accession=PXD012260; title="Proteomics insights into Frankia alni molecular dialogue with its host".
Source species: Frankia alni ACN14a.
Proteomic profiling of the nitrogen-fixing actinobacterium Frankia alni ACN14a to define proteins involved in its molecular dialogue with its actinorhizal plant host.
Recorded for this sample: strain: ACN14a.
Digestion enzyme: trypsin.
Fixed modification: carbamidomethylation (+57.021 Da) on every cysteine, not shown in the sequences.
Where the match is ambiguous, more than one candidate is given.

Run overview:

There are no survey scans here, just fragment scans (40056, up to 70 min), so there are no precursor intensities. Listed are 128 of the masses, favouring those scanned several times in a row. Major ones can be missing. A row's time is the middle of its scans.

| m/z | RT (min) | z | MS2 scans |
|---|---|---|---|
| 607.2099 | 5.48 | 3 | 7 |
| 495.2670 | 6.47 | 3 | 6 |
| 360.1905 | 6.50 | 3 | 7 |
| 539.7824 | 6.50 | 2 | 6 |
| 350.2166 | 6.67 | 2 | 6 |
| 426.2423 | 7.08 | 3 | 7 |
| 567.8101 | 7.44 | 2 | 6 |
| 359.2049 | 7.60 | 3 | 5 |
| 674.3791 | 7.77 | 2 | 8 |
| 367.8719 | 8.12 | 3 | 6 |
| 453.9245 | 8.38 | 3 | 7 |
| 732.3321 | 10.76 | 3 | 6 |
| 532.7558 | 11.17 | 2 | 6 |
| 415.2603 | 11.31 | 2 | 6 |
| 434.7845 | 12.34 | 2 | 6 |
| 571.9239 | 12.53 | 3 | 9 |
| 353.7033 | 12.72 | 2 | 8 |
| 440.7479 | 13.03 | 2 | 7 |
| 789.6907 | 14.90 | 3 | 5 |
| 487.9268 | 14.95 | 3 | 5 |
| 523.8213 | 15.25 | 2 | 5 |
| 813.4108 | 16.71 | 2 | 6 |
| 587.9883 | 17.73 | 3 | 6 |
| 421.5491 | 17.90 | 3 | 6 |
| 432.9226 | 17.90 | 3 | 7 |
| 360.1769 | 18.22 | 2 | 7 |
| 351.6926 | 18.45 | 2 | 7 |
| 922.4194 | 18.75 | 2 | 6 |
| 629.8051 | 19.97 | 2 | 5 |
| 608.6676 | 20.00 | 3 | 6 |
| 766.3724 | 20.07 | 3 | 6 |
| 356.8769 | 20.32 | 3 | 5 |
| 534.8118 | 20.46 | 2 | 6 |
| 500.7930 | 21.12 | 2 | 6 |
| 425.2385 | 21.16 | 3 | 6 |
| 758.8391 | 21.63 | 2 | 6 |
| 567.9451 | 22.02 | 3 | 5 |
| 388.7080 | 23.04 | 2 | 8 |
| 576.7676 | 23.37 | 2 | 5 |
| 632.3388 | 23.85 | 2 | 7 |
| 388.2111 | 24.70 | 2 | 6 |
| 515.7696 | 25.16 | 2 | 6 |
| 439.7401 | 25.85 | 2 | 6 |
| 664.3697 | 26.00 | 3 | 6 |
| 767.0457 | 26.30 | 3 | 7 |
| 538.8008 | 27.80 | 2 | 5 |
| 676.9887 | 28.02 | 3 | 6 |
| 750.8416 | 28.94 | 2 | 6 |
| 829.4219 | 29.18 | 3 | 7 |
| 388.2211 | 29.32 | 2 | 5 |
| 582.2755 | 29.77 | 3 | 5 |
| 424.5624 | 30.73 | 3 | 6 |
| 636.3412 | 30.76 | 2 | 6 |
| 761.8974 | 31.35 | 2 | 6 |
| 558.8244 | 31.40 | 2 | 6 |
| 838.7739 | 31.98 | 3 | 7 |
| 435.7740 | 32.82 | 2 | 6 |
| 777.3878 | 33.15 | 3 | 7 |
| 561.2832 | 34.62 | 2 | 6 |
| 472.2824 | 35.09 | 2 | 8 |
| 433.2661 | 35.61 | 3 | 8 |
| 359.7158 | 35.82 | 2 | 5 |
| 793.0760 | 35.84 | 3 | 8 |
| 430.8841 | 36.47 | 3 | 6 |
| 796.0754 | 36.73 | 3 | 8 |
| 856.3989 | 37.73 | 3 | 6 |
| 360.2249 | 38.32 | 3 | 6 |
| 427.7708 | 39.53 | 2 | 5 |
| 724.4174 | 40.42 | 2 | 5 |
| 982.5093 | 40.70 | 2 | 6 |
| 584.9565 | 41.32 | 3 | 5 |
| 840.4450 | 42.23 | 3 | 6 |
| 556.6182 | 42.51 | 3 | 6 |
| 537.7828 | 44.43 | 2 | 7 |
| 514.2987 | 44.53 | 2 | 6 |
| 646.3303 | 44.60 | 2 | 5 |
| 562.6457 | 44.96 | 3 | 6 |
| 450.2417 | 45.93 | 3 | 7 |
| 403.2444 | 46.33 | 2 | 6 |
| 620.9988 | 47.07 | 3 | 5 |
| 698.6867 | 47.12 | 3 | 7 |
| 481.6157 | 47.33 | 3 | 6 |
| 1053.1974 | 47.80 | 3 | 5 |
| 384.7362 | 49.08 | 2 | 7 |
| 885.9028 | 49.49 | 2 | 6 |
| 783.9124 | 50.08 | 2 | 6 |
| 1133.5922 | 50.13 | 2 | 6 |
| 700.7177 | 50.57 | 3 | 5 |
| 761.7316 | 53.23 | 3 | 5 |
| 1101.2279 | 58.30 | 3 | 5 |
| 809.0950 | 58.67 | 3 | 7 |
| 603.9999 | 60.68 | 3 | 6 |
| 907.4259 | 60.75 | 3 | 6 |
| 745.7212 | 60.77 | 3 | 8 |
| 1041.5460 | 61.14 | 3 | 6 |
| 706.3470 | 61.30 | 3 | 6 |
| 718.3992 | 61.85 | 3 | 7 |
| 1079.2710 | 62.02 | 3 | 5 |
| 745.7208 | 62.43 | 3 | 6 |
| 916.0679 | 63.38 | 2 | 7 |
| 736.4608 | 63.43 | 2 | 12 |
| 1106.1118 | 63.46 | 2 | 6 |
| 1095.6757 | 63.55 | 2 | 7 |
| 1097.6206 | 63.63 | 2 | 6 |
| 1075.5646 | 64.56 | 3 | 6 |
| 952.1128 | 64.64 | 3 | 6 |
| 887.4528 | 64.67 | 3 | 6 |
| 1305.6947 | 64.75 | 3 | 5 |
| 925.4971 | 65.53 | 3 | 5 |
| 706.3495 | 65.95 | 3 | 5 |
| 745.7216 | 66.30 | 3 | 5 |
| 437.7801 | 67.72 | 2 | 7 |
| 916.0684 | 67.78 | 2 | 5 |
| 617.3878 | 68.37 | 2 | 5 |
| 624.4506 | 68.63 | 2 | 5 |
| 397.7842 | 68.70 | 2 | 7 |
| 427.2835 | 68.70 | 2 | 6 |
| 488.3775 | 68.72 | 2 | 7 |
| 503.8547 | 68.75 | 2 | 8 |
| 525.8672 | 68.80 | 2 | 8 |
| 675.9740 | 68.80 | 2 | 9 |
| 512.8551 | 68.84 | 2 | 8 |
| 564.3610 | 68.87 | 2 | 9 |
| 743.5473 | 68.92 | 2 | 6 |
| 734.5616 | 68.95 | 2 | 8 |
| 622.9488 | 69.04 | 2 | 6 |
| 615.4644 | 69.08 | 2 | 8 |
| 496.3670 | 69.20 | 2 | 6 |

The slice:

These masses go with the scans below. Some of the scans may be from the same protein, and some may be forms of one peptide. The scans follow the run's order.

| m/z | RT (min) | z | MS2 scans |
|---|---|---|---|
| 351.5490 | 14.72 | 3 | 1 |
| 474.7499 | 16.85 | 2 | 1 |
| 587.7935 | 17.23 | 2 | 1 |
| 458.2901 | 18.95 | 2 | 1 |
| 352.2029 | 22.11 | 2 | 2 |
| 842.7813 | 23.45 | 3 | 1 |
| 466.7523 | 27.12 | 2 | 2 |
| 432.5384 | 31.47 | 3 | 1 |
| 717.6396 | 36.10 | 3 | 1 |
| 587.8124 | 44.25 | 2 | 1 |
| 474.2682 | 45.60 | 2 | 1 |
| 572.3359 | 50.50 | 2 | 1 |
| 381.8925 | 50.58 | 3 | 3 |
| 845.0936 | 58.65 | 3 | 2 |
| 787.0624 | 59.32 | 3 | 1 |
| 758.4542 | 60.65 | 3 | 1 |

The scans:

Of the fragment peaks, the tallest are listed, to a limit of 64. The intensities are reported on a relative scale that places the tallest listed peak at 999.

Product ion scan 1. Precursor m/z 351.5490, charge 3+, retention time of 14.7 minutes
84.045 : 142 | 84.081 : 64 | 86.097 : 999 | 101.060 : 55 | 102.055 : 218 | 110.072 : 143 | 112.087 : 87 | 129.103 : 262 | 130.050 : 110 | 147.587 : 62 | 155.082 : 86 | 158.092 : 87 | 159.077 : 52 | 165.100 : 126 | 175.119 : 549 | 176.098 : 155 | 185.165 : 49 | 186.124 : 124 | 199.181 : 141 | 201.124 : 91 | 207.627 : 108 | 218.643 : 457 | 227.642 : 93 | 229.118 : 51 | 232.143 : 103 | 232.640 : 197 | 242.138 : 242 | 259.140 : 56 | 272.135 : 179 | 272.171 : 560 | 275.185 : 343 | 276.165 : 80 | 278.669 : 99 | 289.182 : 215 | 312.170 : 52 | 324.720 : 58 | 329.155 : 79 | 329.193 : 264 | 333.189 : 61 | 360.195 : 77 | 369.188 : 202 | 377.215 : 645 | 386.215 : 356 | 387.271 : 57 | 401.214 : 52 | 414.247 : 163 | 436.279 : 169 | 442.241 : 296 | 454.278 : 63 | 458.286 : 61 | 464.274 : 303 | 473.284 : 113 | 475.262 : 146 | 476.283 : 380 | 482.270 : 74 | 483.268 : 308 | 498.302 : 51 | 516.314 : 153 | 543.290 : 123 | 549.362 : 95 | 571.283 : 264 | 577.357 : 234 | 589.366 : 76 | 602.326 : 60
Putative peptide: HRGILVTTR [confident]
Assigned peaks: 175.119: y1, 276.165: y2, 377.215: y3, 476.283: y4, 589.366: y5, 458.286: y8++, 147.587: b2++, 176.098: b3++, 464.274: b4, 232.640: b4++, 577.357: b5, 289.182: b5++, 158.092: y1-NH3, 259.140: y2-NH3, 436.279: a4, 549.362: a5, 86.097: L/I immonium, 110.072: H immonium, 112.087: R-NH3 immonium
Probably co-isolated: DRGLEPGPGR, 3+, precursor 351.85. Ions: 232.143: y2, 272.135: b2, 329.155: b3, 329.193: y3, 386.215: y4, 442.241: b4, 483.268: y5, 571.283: b5

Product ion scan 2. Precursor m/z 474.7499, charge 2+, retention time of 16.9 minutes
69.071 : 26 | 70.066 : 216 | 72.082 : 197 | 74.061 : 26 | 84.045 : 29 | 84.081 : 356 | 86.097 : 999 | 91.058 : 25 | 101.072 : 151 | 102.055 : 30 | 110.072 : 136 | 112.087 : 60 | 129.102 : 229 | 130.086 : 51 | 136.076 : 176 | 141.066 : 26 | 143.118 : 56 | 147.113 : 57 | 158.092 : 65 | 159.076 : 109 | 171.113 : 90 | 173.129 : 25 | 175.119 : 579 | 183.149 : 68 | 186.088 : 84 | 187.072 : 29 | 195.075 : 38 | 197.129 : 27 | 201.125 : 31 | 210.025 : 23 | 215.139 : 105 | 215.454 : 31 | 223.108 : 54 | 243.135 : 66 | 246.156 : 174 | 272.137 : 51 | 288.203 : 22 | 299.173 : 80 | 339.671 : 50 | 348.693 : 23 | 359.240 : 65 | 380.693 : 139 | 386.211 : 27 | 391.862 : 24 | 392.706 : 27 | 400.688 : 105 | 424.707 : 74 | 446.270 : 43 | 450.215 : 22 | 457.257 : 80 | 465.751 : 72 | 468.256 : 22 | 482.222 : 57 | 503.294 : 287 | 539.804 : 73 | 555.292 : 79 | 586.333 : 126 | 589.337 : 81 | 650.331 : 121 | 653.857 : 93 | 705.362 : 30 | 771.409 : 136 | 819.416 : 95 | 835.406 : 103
Putative peptide: IGQM[Oxidation]GSLAR [confident]
Assigned peaks: 175.119: y1, 246.156: y2, 359.240: y3, 446.270: y4, 503.294: y5, 650.331: y6, 835.406: y8, 171.113: b2, 299.173: b3, 158.092: y1-NH3, 586.333: y6-CH4SO, 380.693: y7-H2O++, 771.409: y8-CH4SO, 143.118: a2, 465.751: parent-H2O++, 173.129: int(SL-CO), 186.088: int(GQ), 201.125: int(SL), 84.045: Q-NH3 immonium, 86.097: L/I immonium, 101.072: Q immonium, 112.087: R-NH3 immonium

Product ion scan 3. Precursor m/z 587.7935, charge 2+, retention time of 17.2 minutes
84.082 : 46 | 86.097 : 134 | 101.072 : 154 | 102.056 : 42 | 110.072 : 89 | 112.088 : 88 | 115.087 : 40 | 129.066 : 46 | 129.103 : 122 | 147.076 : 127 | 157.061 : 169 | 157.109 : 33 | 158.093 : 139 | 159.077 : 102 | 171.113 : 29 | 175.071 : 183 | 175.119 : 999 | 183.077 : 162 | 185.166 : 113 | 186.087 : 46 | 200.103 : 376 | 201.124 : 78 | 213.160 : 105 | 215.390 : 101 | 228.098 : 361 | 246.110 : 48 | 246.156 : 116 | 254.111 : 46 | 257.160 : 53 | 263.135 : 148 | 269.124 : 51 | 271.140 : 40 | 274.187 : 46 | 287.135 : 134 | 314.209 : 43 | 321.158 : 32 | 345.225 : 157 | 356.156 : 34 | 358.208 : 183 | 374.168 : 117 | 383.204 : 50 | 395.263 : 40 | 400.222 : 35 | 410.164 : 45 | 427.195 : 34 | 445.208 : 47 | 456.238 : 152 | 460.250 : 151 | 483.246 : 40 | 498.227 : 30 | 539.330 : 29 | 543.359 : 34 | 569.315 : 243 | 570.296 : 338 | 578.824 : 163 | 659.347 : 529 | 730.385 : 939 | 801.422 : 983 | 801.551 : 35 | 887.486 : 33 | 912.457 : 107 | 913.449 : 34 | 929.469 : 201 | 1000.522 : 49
Putative peptide: SSAQAAAQDAVR [confident]
Assigned peaks: 175.119: y1, 274.187: y2, 345.225: y3, 460.250: y4, 659.347: y6, 730.385: y7, 801.422: y8, 1000.522: y10, 175.071: b2, 246.110: b3, 374.168: b4, 445.208: b5, 157.109: y1-H2O, 158.093: y1-NH3, 257.160: y2-NH3, 570.296: y5-H2O, 912.457: y9-NH3, 456.238: y9-H2O++, 157.061: b2-H2O, 228.098: b3-H2O, 356.156: b4-H2O, 427.195: b5-H2O, 498.227: b6-H2O, 147.076: a2, 159.077: int(SA), 171.113: int(AV), 200.103: int(AQ), 269.124: int(SAQ-H2O), 271.140: int(AQA), 287.135: int(SAQ), 101.072: Q immonium, 112.088: R-NH3 immonium

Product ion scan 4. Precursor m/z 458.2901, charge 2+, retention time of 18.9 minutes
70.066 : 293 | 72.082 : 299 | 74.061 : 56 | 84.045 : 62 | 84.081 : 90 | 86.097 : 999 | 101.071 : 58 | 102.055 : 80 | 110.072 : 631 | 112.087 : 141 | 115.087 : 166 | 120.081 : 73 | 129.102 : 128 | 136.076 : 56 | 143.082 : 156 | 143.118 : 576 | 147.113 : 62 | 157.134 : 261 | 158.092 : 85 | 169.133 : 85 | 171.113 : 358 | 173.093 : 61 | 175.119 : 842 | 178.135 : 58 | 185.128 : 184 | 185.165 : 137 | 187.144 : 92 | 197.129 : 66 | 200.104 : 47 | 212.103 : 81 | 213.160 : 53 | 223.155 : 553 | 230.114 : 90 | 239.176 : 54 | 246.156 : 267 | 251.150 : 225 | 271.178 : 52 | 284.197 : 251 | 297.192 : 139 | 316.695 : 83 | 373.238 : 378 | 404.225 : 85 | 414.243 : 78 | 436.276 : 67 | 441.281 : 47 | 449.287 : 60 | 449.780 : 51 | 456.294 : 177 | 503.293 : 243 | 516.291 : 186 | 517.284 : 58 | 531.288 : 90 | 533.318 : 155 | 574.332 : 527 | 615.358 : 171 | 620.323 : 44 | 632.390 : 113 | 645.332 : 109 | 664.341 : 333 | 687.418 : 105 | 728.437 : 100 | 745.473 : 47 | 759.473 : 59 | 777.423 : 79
Putative peptide: GILVTTRR [confident]
Assigned peaks: 175.119: y1, 533.318: y4, 632.390: y5, 316.695: y5++, 745.473: y6, 373.238: y6++, 171.113: b2, 284.197: b3, 158.092: y1-NH3, 516.291: y4-NH3, 615.358: y5-NH3, 728.437: y6-NH3, 143.118: a2, 449.287: parent-H2O++, 449.780: parent-NH3++, 185.165: int(LV-CO), 213.160: int(LV), 72.082: V immonium, 74.061: T immonium, 86.097: L/I immonium, 112.087: R-NH3 immonium
Probably co-isolated: AGTIAVQTR, 2+, precursor 458.76. Ions: 230.114: b3, 404.225: y3, 503.293: y4, 574.332: y5, 687.418: y6

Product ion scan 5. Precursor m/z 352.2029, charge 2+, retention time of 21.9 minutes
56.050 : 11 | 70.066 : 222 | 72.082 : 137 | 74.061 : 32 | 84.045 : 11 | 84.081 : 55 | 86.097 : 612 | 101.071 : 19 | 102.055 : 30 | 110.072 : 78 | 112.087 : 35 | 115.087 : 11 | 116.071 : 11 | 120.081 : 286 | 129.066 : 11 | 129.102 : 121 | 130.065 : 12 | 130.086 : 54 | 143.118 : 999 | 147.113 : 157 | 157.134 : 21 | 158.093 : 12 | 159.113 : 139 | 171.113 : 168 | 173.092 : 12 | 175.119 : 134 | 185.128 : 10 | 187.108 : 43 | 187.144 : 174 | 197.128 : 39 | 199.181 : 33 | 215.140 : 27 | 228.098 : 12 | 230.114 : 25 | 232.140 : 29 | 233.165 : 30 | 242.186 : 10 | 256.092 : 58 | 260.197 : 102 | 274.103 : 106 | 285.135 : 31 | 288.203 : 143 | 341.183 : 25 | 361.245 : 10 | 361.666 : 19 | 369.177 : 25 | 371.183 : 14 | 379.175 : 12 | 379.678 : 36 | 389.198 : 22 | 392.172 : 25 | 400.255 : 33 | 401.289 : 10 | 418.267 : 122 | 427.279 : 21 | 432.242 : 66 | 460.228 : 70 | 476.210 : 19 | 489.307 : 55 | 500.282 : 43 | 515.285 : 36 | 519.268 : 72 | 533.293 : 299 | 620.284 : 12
Putative peptide: GLDGTLK [confident]
Assigned peaks: 147.113: y1, 260.197: y2, 361.245: y3, 418.267: y4, 533.293: y5, 171.113: b2, 129.102: y1-H2O, 130.086: y1-NH3, 242.186: y2-H2O, 400.255: y4-H2O, 515.285: y5-H2O, 143.118: a2, 187.144: int(TL-CO), 197.128: int(TL-H2O), 215.140: int(TL), 256.092: int(DGT-H2O), 274.103: int(DGT), 74.061: T immonium, 84.081: K-NH3 immonium, 86.097: L/I immonium

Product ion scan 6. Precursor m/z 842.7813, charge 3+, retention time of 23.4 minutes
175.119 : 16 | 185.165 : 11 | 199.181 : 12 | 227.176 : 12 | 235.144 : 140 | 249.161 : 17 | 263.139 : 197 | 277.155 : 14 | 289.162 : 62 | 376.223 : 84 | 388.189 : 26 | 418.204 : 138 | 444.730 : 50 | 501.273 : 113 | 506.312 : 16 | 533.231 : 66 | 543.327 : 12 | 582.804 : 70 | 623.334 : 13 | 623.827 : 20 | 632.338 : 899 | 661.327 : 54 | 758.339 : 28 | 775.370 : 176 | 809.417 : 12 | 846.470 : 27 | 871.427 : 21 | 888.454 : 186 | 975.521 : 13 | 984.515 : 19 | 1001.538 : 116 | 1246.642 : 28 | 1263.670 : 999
Putative peptide: unknown

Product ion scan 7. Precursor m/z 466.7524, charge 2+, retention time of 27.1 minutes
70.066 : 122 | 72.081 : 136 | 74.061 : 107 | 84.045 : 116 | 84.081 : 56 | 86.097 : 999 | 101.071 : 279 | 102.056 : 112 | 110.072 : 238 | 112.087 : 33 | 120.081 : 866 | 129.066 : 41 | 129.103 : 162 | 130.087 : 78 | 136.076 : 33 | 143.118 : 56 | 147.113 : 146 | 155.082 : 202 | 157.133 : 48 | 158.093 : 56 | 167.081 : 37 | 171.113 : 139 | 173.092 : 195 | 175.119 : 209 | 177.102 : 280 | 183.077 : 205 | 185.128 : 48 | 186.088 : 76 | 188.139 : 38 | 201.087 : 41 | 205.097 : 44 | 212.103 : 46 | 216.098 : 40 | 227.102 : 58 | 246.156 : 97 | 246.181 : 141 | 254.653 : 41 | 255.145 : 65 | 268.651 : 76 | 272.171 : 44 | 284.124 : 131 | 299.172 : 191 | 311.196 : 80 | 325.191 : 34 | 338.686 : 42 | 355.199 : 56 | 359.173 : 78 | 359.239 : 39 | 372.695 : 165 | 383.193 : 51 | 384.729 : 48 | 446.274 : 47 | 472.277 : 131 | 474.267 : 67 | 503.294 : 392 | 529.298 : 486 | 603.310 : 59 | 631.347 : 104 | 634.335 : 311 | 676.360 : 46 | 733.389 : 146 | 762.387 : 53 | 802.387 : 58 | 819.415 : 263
Compared with scan 2, the neutral mass is about 16.00 Da lighter. Recurring here: that scan's b2, b3, y1, y2, y3, y4 and y5. Shifted by that mass: scan 2's y6 to 634.335, y8 to 819.415.
Putative peptide: IGQMGSLAR [confident]
Assigned peaks: 175.119: y1, 246.156: y2, 359.239: y3, 446.274: y4, 503.294: y5, 634.335: y6, 762.387: y7, 819.415: y8, 171.113: b2, 299.172: b3, 158.093: y1-NH3, 372.695: y7-H2O++, 802.387: y8-NH3, 143.118: a2, 84.045: Q-NH3 immonium, 86.097: L/I immonium, 101.071: Q immonium, 112.087: R-NH3 immonium

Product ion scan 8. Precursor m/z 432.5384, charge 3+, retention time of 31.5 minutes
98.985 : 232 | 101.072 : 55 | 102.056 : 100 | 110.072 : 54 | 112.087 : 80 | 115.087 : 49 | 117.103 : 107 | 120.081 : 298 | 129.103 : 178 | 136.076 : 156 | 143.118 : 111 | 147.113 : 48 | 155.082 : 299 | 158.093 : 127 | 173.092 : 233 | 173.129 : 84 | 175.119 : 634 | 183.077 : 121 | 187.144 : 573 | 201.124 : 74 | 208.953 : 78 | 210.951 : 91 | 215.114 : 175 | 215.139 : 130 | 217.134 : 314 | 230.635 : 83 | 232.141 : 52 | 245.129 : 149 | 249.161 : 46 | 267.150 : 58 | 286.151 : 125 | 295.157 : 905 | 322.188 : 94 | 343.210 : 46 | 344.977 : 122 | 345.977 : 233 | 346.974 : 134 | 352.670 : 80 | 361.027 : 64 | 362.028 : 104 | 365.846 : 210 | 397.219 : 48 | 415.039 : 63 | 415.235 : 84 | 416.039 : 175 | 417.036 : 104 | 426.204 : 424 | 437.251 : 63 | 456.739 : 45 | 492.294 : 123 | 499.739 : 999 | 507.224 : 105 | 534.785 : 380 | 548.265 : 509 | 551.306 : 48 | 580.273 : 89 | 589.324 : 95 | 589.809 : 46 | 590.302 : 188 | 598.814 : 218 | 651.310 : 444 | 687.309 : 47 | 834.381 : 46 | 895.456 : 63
Putative peptide: EAPFFDERER [confident]
Assigned peaks: 175.119: y1, 230.635: y3++, 295.157: y4++, 352.670: y5++, 426.204: y6++, 499.739: y7++, 548.265: y8++, 365.846: y8+++, 158.093: y1-NH3, 286.151: y2-H2O, 687.309: y5-NH3, 834.381: y6-NH3, 183.077: b2-H2O, 102.056: a1, 173.092: a2, 217.134: int(PF-CO), 245.129: int(PF), 507.224: int(PFFD), 112.087: R-NH3 immonium, 120.081: F immonium

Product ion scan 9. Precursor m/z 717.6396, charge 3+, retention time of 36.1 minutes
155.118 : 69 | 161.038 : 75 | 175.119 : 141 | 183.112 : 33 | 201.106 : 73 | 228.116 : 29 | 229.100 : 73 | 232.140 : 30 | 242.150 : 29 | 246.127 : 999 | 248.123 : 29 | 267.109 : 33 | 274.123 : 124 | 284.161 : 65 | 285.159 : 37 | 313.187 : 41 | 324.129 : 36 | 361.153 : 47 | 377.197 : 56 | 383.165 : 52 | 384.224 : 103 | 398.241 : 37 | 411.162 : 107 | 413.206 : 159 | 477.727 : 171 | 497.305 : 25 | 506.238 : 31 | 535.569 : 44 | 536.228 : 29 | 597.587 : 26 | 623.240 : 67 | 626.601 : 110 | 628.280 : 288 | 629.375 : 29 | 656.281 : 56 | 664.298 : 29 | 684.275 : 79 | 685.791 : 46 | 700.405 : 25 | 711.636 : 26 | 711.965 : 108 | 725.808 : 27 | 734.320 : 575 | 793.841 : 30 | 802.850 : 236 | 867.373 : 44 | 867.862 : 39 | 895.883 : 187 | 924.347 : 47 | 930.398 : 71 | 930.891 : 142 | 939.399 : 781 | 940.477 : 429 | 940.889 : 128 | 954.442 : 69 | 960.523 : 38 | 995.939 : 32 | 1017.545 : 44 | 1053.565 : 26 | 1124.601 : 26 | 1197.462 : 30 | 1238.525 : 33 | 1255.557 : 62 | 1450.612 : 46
Putative peptide: CISGEHPDWDEYREAMR [confident]
Assigned peaks: 175.119: y1, 377.197: y3, 506.238: y4, 413.206: y6++, 954.442: y7, 477.727: y7++, 1255.557: y9, 628.280: y9++, 685.791: y10++, 734.320: y11++, 802.850: y12++, 867.373: y13++, 895.883: y14++, 597.587: y14+++, 939.399: y15++, 626.601: y15+++, 995.939: y16++, 664.298: y16+++, 274.123: b2, 361.153: b3, 684.275: b6, 1197.462: b10, 1238.525: y9-NH3, 1450.612: y11-NH3, 725.808: y11-NH3++, 793.841: y12-H2O++, 930.398: y15-H2O++, 930.891: y15-NH3++, 246.127: a2, 656.281: a6, 711.636: parent-H2O+++, 711.965: parent-NH3+++, 267.109: int(EH), 324.129: int(GEH), 411.162: int(SGEH), 536.228: int(HPDW)

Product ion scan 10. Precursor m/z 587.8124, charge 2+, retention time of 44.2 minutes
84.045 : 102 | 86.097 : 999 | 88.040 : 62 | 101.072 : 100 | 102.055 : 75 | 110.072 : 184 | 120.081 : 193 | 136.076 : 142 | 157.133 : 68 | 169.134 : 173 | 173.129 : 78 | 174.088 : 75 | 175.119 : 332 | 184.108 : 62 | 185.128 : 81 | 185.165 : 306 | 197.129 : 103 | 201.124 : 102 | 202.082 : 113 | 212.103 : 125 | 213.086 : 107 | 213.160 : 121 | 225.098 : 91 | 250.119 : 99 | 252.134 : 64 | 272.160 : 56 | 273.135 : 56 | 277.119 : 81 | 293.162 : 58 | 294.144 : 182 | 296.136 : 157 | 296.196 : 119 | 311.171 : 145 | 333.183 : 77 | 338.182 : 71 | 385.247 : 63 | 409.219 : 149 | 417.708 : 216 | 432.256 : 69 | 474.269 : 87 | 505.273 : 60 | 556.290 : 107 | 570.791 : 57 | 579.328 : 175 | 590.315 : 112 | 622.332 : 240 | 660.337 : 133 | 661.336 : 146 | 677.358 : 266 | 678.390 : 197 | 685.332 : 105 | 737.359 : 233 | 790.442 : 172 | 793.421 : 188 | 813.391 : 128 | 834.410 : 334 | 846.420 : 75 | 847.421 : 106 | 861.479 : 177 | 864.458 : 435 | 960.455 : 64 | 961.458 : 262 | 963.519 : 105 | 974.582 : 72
Putative peptide: NPVADVFVASR [confident]
Assigned peaks: 175.119: y1, 432.256: y4, 579.328: y5, 678.390: y6, 793.421: y7, 864.458: y8, 963.519: y9, 212.103: b2, 311.171: b3, 293.162: b3-H2O, 294.144: b3-NH3, 184.108: a2, 88.040: D immonium, 120.081: F immonium

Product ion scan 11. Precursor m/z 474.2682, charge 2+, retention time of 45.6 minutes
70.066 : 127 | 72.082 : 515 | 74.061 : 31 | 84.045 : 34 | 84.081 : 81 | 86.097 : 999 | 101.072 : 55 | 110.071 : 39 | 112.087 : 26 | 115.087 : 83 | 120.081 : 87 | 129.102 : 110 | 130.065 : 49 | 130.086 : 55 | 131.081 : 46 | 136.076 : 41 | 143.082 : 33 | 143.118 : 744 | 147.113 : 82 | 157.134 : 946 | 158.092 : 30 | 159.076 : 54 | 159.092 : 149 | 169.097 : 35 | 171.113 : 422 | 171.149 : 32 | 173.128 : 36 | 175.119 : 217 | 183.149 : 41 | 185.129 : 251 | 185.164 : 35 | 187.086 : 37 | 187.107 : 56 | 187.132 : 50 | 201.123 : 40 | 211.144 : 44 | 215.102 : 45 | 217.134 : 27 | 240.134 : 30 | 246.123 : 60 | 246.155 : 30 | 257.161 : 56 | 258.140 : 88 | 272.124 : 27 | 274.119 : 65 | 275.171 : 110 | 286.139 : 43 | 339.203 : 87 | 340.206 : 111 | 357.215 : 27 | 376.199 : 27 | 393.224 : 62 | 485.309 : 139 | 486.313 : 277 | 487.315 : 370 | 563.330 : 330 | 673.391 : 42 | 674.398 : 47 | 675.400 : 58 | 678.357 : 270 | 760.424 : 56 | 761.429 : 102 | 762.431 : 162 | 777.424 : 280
Putative peptide: AVVDGLFAR [confident]
Assigned peaks: 175.119: y1, 246.155: y2, 393.224: y3, 563.330: y5, 678.357: y6, 777.424: y7, 171.113: b2, 158.092: y1-NH3, 376.199: y3-NH3, 143.118: a2, 187.107: int(VD-CO), 215.102: int(VD), 272.124: int(VDG), 286.139: int(DGL), 72.082: V immonium, 86.097: L/I immonium, 112.087: R-NH3 immonium, 120.081: F immonium

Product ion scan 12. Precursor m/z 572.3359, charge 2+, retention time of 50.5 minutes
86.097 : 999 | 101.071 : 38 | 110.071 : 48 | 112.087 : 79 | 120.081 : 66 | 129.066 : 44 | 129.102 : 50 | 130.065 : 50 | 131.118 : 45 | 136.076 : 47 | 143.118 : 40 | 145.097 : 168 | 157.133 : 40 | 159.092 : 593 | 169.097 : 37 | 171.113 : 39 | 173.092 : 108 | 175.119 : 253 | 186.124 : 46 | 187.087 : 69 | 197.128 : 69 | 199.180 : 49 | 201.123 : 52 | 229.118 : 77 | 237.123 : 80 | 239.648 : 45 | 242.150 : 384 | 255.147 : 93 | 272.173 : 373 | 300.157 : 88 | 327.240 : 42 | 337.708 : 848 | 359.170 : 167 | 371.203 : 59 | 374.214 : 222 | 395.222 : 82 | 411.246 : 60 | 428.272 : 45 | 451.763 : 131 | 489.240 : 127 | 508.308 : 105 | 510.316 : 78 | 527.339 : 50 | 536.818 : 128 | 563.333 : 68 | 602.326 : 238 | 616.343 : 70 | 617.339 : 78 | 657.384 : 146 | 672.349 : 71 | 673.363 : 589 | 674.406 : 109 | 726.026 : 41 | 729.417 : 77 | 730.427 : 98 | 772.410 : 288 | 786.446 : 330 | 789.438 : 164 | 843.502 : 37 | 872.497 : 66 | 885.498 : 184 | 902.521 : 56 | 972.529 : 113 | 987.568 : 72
Putative peptide: AGLLDFVRPR [confident]
Assigned peaks: 175.119: y1, 272.173: y2, 428.272: y3, 527.339: y4, 674.406: y5, 337.708: y5++, 789.438: y6, 395.222: y6++, 902.521: y7, 451.763: y7++, 508.308: y8++, 536.818: y9++, 129.066: b2, 242.150: b3, 872.497: b8, 255.147: y2-NH3, 411.246: y3-NH3, 510.316: y4-NH3, 657.384: y5-NH3, 772.410: y6-NH3, 885.498: y7-NH3, 101.071: a2, 563.333: parent-H2O++, 143.118: int(GL-CO), 171.113: int(GL), 201.123: int(LD-CO), 229.118: int(LD), 86.097: L/I immonium, 112.087: R-NH3 immonium, 120.081: F immonium
Probably co-isolated: TAWLALDAAGR, 2+, precursor 572.81. Ions: 173.092: b2, 359.170: b3, 374.214: y4, 489.240: y5, 602.326: y6, 673.363: y7, 786.446: y8, 972.529: y9

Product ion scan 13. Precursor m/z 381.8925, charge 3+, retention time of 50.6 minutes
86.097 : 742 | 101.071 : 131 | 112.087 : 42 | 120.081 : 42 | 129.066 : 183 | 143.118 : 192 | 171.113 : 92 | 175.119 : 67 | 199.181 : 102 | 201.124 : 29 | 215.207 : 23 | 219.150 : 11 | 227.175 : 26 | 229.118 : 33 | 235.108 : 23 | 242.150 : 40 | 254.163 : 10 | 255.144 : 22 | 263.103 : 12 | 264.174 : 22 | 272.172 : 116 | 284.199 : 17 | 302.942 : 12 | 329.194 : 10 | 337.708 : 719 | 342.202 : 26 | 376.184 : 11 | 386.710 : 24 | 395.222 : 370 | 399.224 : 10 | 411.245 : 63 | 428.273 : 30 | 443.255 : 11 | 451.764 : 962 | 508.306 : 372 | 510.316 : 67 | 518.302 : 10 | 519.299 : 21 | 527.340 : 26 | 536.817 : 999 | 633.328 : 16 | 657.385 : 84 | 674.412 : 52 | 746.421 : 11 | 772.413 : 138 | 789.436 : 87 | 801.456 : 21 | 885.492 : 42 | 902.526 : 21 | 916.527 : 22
The same neutral mass as scan 12, in a different charge state and at about the same time. Shared peaks include that scan's y5, y5++, y6, y6++, y7, y7++, y8++ and y9++.
Putative peptide: AGLLDFVRPR [confident]
Assigned peaks: 175.119: y1, 272.172: y2, 428.273: y3, 527.340: y4, 264.174: y4++, 674.412: y5, 337.708: y5++, 789.436: y6, 395.222: y6++, 902.526: y7, 451.764: y7++, 508.306: y8++, 536.817: y9++, 129.066: b2, 242.150: b3, 254.163: y2-H2O, 255.144: y2-NH3, 411.245: y3-NH3, 510.316: y4-NH3, 657.385: y5-NH3, 329.194: y5-NH3++, 772.413: y6-NH3, 386.710: y6-NH3++, 885.492: y7-NH3, 443.255: y7-NH3++, 101.071: a2, 143.118: int(GL-CO), 171.113: int(GL), 199.181: int(LL-CO), 201.124: int(LD-CO), 227.175: int(LL), 229.118: int(LD), 235.108: int(DF-CO), 263.103: int(DF), 284.199: int(GLL), 342.202: int(LLD), 376.184: int(LDF), 399.224: int(GLLD), 86.097: L/I immonium, 112.087: R-NH3 immonium, 120.081: F immonium

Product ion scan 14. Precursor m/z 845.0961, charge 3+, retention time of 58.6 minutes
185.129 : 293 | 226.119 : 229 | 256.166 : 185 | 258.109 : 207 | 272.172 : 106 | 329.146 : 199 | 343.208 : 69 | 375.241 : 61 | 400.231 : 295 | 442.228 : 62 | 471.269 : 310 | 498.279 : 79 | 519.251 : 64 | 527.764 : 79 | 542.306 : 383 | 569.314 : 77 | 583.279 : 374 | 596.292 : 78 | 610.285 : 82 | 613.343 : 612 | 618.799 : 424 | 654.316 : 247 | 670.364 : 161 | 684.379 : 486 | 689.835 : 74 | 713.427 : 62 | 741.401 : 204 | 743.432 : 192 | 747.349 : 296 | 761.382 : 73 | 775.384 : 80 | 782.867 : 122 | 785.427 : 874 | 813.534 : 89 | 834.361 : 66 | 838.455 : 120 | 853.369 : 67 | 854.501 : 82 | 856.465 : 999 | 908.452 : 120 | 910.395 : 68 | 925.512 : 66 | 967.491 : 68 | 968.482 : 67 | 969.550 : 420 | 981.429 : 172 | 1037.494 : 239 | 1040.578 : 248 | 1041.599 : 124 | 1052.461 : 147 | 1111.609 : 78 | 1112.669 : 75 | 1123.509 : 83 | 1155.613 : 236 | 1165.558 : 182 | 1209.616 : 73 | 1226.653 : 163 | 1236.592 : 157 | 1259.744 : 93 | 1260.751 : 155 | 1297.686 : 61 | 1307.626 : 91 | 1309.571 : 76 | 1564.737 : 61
Putative peptide: LAAFKDDFEQAAADALATAAAAGARP [confident]
Assigned peaks: 272.172: y2, 343.208: y3, 400.231: y4, 471.269: y5, 542.306: y6, 613.343: y7, 684.379: y8, 785.427: y9, 856.465: y10, 969.550: y11, 1040.578: y12, 1155.613: y13, 1226.653: y14, 1297.686: y15, 185.129: b2, 256.166: b3, 761.382: b7, 908.452: b8, 1037.494: b9, 519.251: b9++, 1165.558: b10, 583.279: b10++, 1236.592: b11, 618.799: b11++, 1307.626: b12, 654.316: b12++, 689.835: b13++, 747.349: b14++, 1564.737: b15, 782.867: b15++, 1209.616: b25++, 838.455: y10-H2O, 610.285: b11-NH3++, 258.109: int(EQ), 329.146: int(EQA)

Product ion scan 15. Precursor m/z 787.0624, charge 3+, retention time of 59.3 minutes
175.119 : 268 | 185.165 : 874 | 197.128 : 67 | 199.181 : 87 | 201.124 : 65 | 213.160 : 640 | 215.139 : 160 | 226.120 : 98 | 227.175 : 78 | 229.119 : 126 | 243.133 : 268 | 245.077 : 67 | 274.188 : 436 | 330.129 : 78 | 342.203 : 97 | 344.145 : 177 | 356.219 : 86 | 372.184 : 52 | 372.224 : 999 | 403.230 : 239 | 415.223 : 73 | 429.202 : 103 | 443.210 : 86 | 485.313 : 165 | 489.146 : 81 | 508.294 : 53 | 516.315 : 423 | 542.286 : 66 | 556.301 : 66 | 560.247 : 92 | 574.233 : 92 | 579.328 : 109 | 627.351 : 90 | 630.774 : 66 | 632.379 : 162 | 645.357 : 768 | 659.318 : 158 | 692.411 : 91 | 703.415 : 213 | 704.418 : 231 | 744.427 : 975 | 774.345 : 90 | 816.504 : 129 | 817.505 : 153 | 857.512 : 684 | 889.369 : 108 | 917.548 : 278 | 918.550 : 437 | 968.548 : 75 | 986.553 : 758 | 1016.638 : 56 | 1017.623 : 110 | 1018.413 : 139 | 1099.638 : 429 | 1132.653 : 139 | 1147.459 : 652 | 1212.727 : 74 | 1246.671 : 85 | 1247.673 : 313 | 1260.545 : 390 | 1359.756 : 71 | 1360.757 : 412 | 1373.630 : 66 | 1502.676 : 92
Putative peptide: not identified
Seems to contain ions of: VILDDVTLAFLPGAK, 2+, precursor 786.46. Ions: 213.160: b2, 372.224: y4, 556.301: b5, 632.379: y6, 703.415: y7, 917.548: y9, 1246.671: y12, 1359.756: y13

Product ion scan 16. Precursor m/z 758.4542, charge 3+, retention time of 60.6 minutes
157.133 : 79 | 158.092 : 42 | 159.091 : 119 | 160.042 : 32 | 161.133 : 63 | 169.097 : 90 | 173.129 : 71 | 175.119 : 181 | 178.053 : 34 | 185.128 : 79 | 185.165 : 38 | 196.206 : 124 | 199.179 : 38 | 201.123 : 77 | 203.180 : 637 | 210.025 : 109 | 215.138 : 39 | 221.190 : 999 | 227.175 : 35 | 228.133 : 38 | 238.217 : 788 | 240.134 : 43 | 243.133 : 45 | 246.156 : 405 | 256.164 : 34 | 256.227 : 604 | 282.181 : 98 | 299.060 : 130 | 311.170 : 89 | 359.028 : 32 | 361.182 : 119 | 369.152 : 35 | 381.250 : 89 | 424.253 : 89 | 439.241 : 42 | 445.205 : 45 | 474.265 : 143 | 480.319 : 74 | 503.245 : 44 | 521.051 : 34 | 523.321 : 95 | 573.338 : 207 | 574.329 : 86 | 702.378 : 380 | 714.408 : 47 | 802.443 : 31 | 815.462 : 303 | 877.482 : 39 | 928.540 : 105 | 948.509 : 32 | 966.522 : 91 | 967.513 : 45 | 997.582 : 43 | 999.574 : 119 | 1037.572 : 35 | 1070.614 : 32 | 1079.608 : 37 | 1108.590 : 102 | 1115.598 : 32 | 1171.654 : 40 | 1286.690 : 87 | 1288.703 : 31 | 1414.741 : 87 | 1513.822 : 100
Putative peptide: unknown

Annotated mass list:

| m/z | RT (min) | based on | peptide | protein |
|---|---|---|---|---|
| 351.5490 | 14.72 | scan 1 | HRGILVTTR | ATP binding protein (Q0RR70) |
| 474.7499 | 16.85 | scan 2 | IGQM[Oxidation]GSLAR | Integral membrane protein (Q0RPJ6) |
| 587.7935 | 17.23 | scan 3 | SSAQAAAQDAVR | Uncharacterized protein (Q0REA5) |
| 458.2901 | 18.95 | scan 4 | GILVTTRR | ATP binding protein (Q0RR70) |
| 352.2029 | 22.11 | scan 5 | GLDGTLK | Integral membrane protein (Q0RPJ6) |
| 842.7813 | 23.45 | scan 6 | unknown | - |
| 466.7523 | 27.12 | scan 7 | IGQMGSLAR | Integral membrane protein (Q0RPJ6) |
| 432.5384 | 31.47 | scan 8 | EAPFFDERER | Carboxymuconolactone decarboxylase-like domain-containing protein (Q0RFU1) |
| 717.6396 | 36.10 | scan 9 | CISGEHPDWDEYREAMR | ATP binding protein (Q0RR70) |
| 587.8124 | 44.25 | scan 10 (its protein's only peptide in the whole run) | NPVADVFVASR | N-acetyltransferase domain-containing protein (Q0RDR3) (rests on one peptide) |
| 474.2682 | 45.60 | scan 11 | AVVDGLFAR | Uncharacterized protein (Q0REA5) |
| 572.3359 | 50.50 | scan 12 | AGLLDFVRPR | ATP binding protein (Q0RR70) |
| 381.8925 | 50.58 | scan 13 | AGLLDFVRPR | ATP binding protein (Q0RR70) |
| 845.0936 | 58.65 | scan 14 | LAAFKDDFEQAAADALATAAAAGARP | purE |
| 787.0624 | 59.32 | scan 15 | unknown | - |
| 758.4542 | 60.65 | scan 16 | unknown | - |

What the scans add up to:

- Scans 1, 4, 9, 12 and 13: 4 peptides of ATP binding protein (FRAAL1291, Q0RR70). These scans cover residues 14-33 and 110-126 of its 159 residues.
- Scans 2, 5 and 7: 2 peptides of Integral membrane protein (FRAAL1885, Q0RPJ6). These scans cover residues 199-207 and 246-252 of its 287 residues.
- Scans 3 and 11: 2 peptides of Uncharacterized protein (FRAAL5572, Q0REA5). These scans cover residues 132-140 and 327-338 of its 868 residues.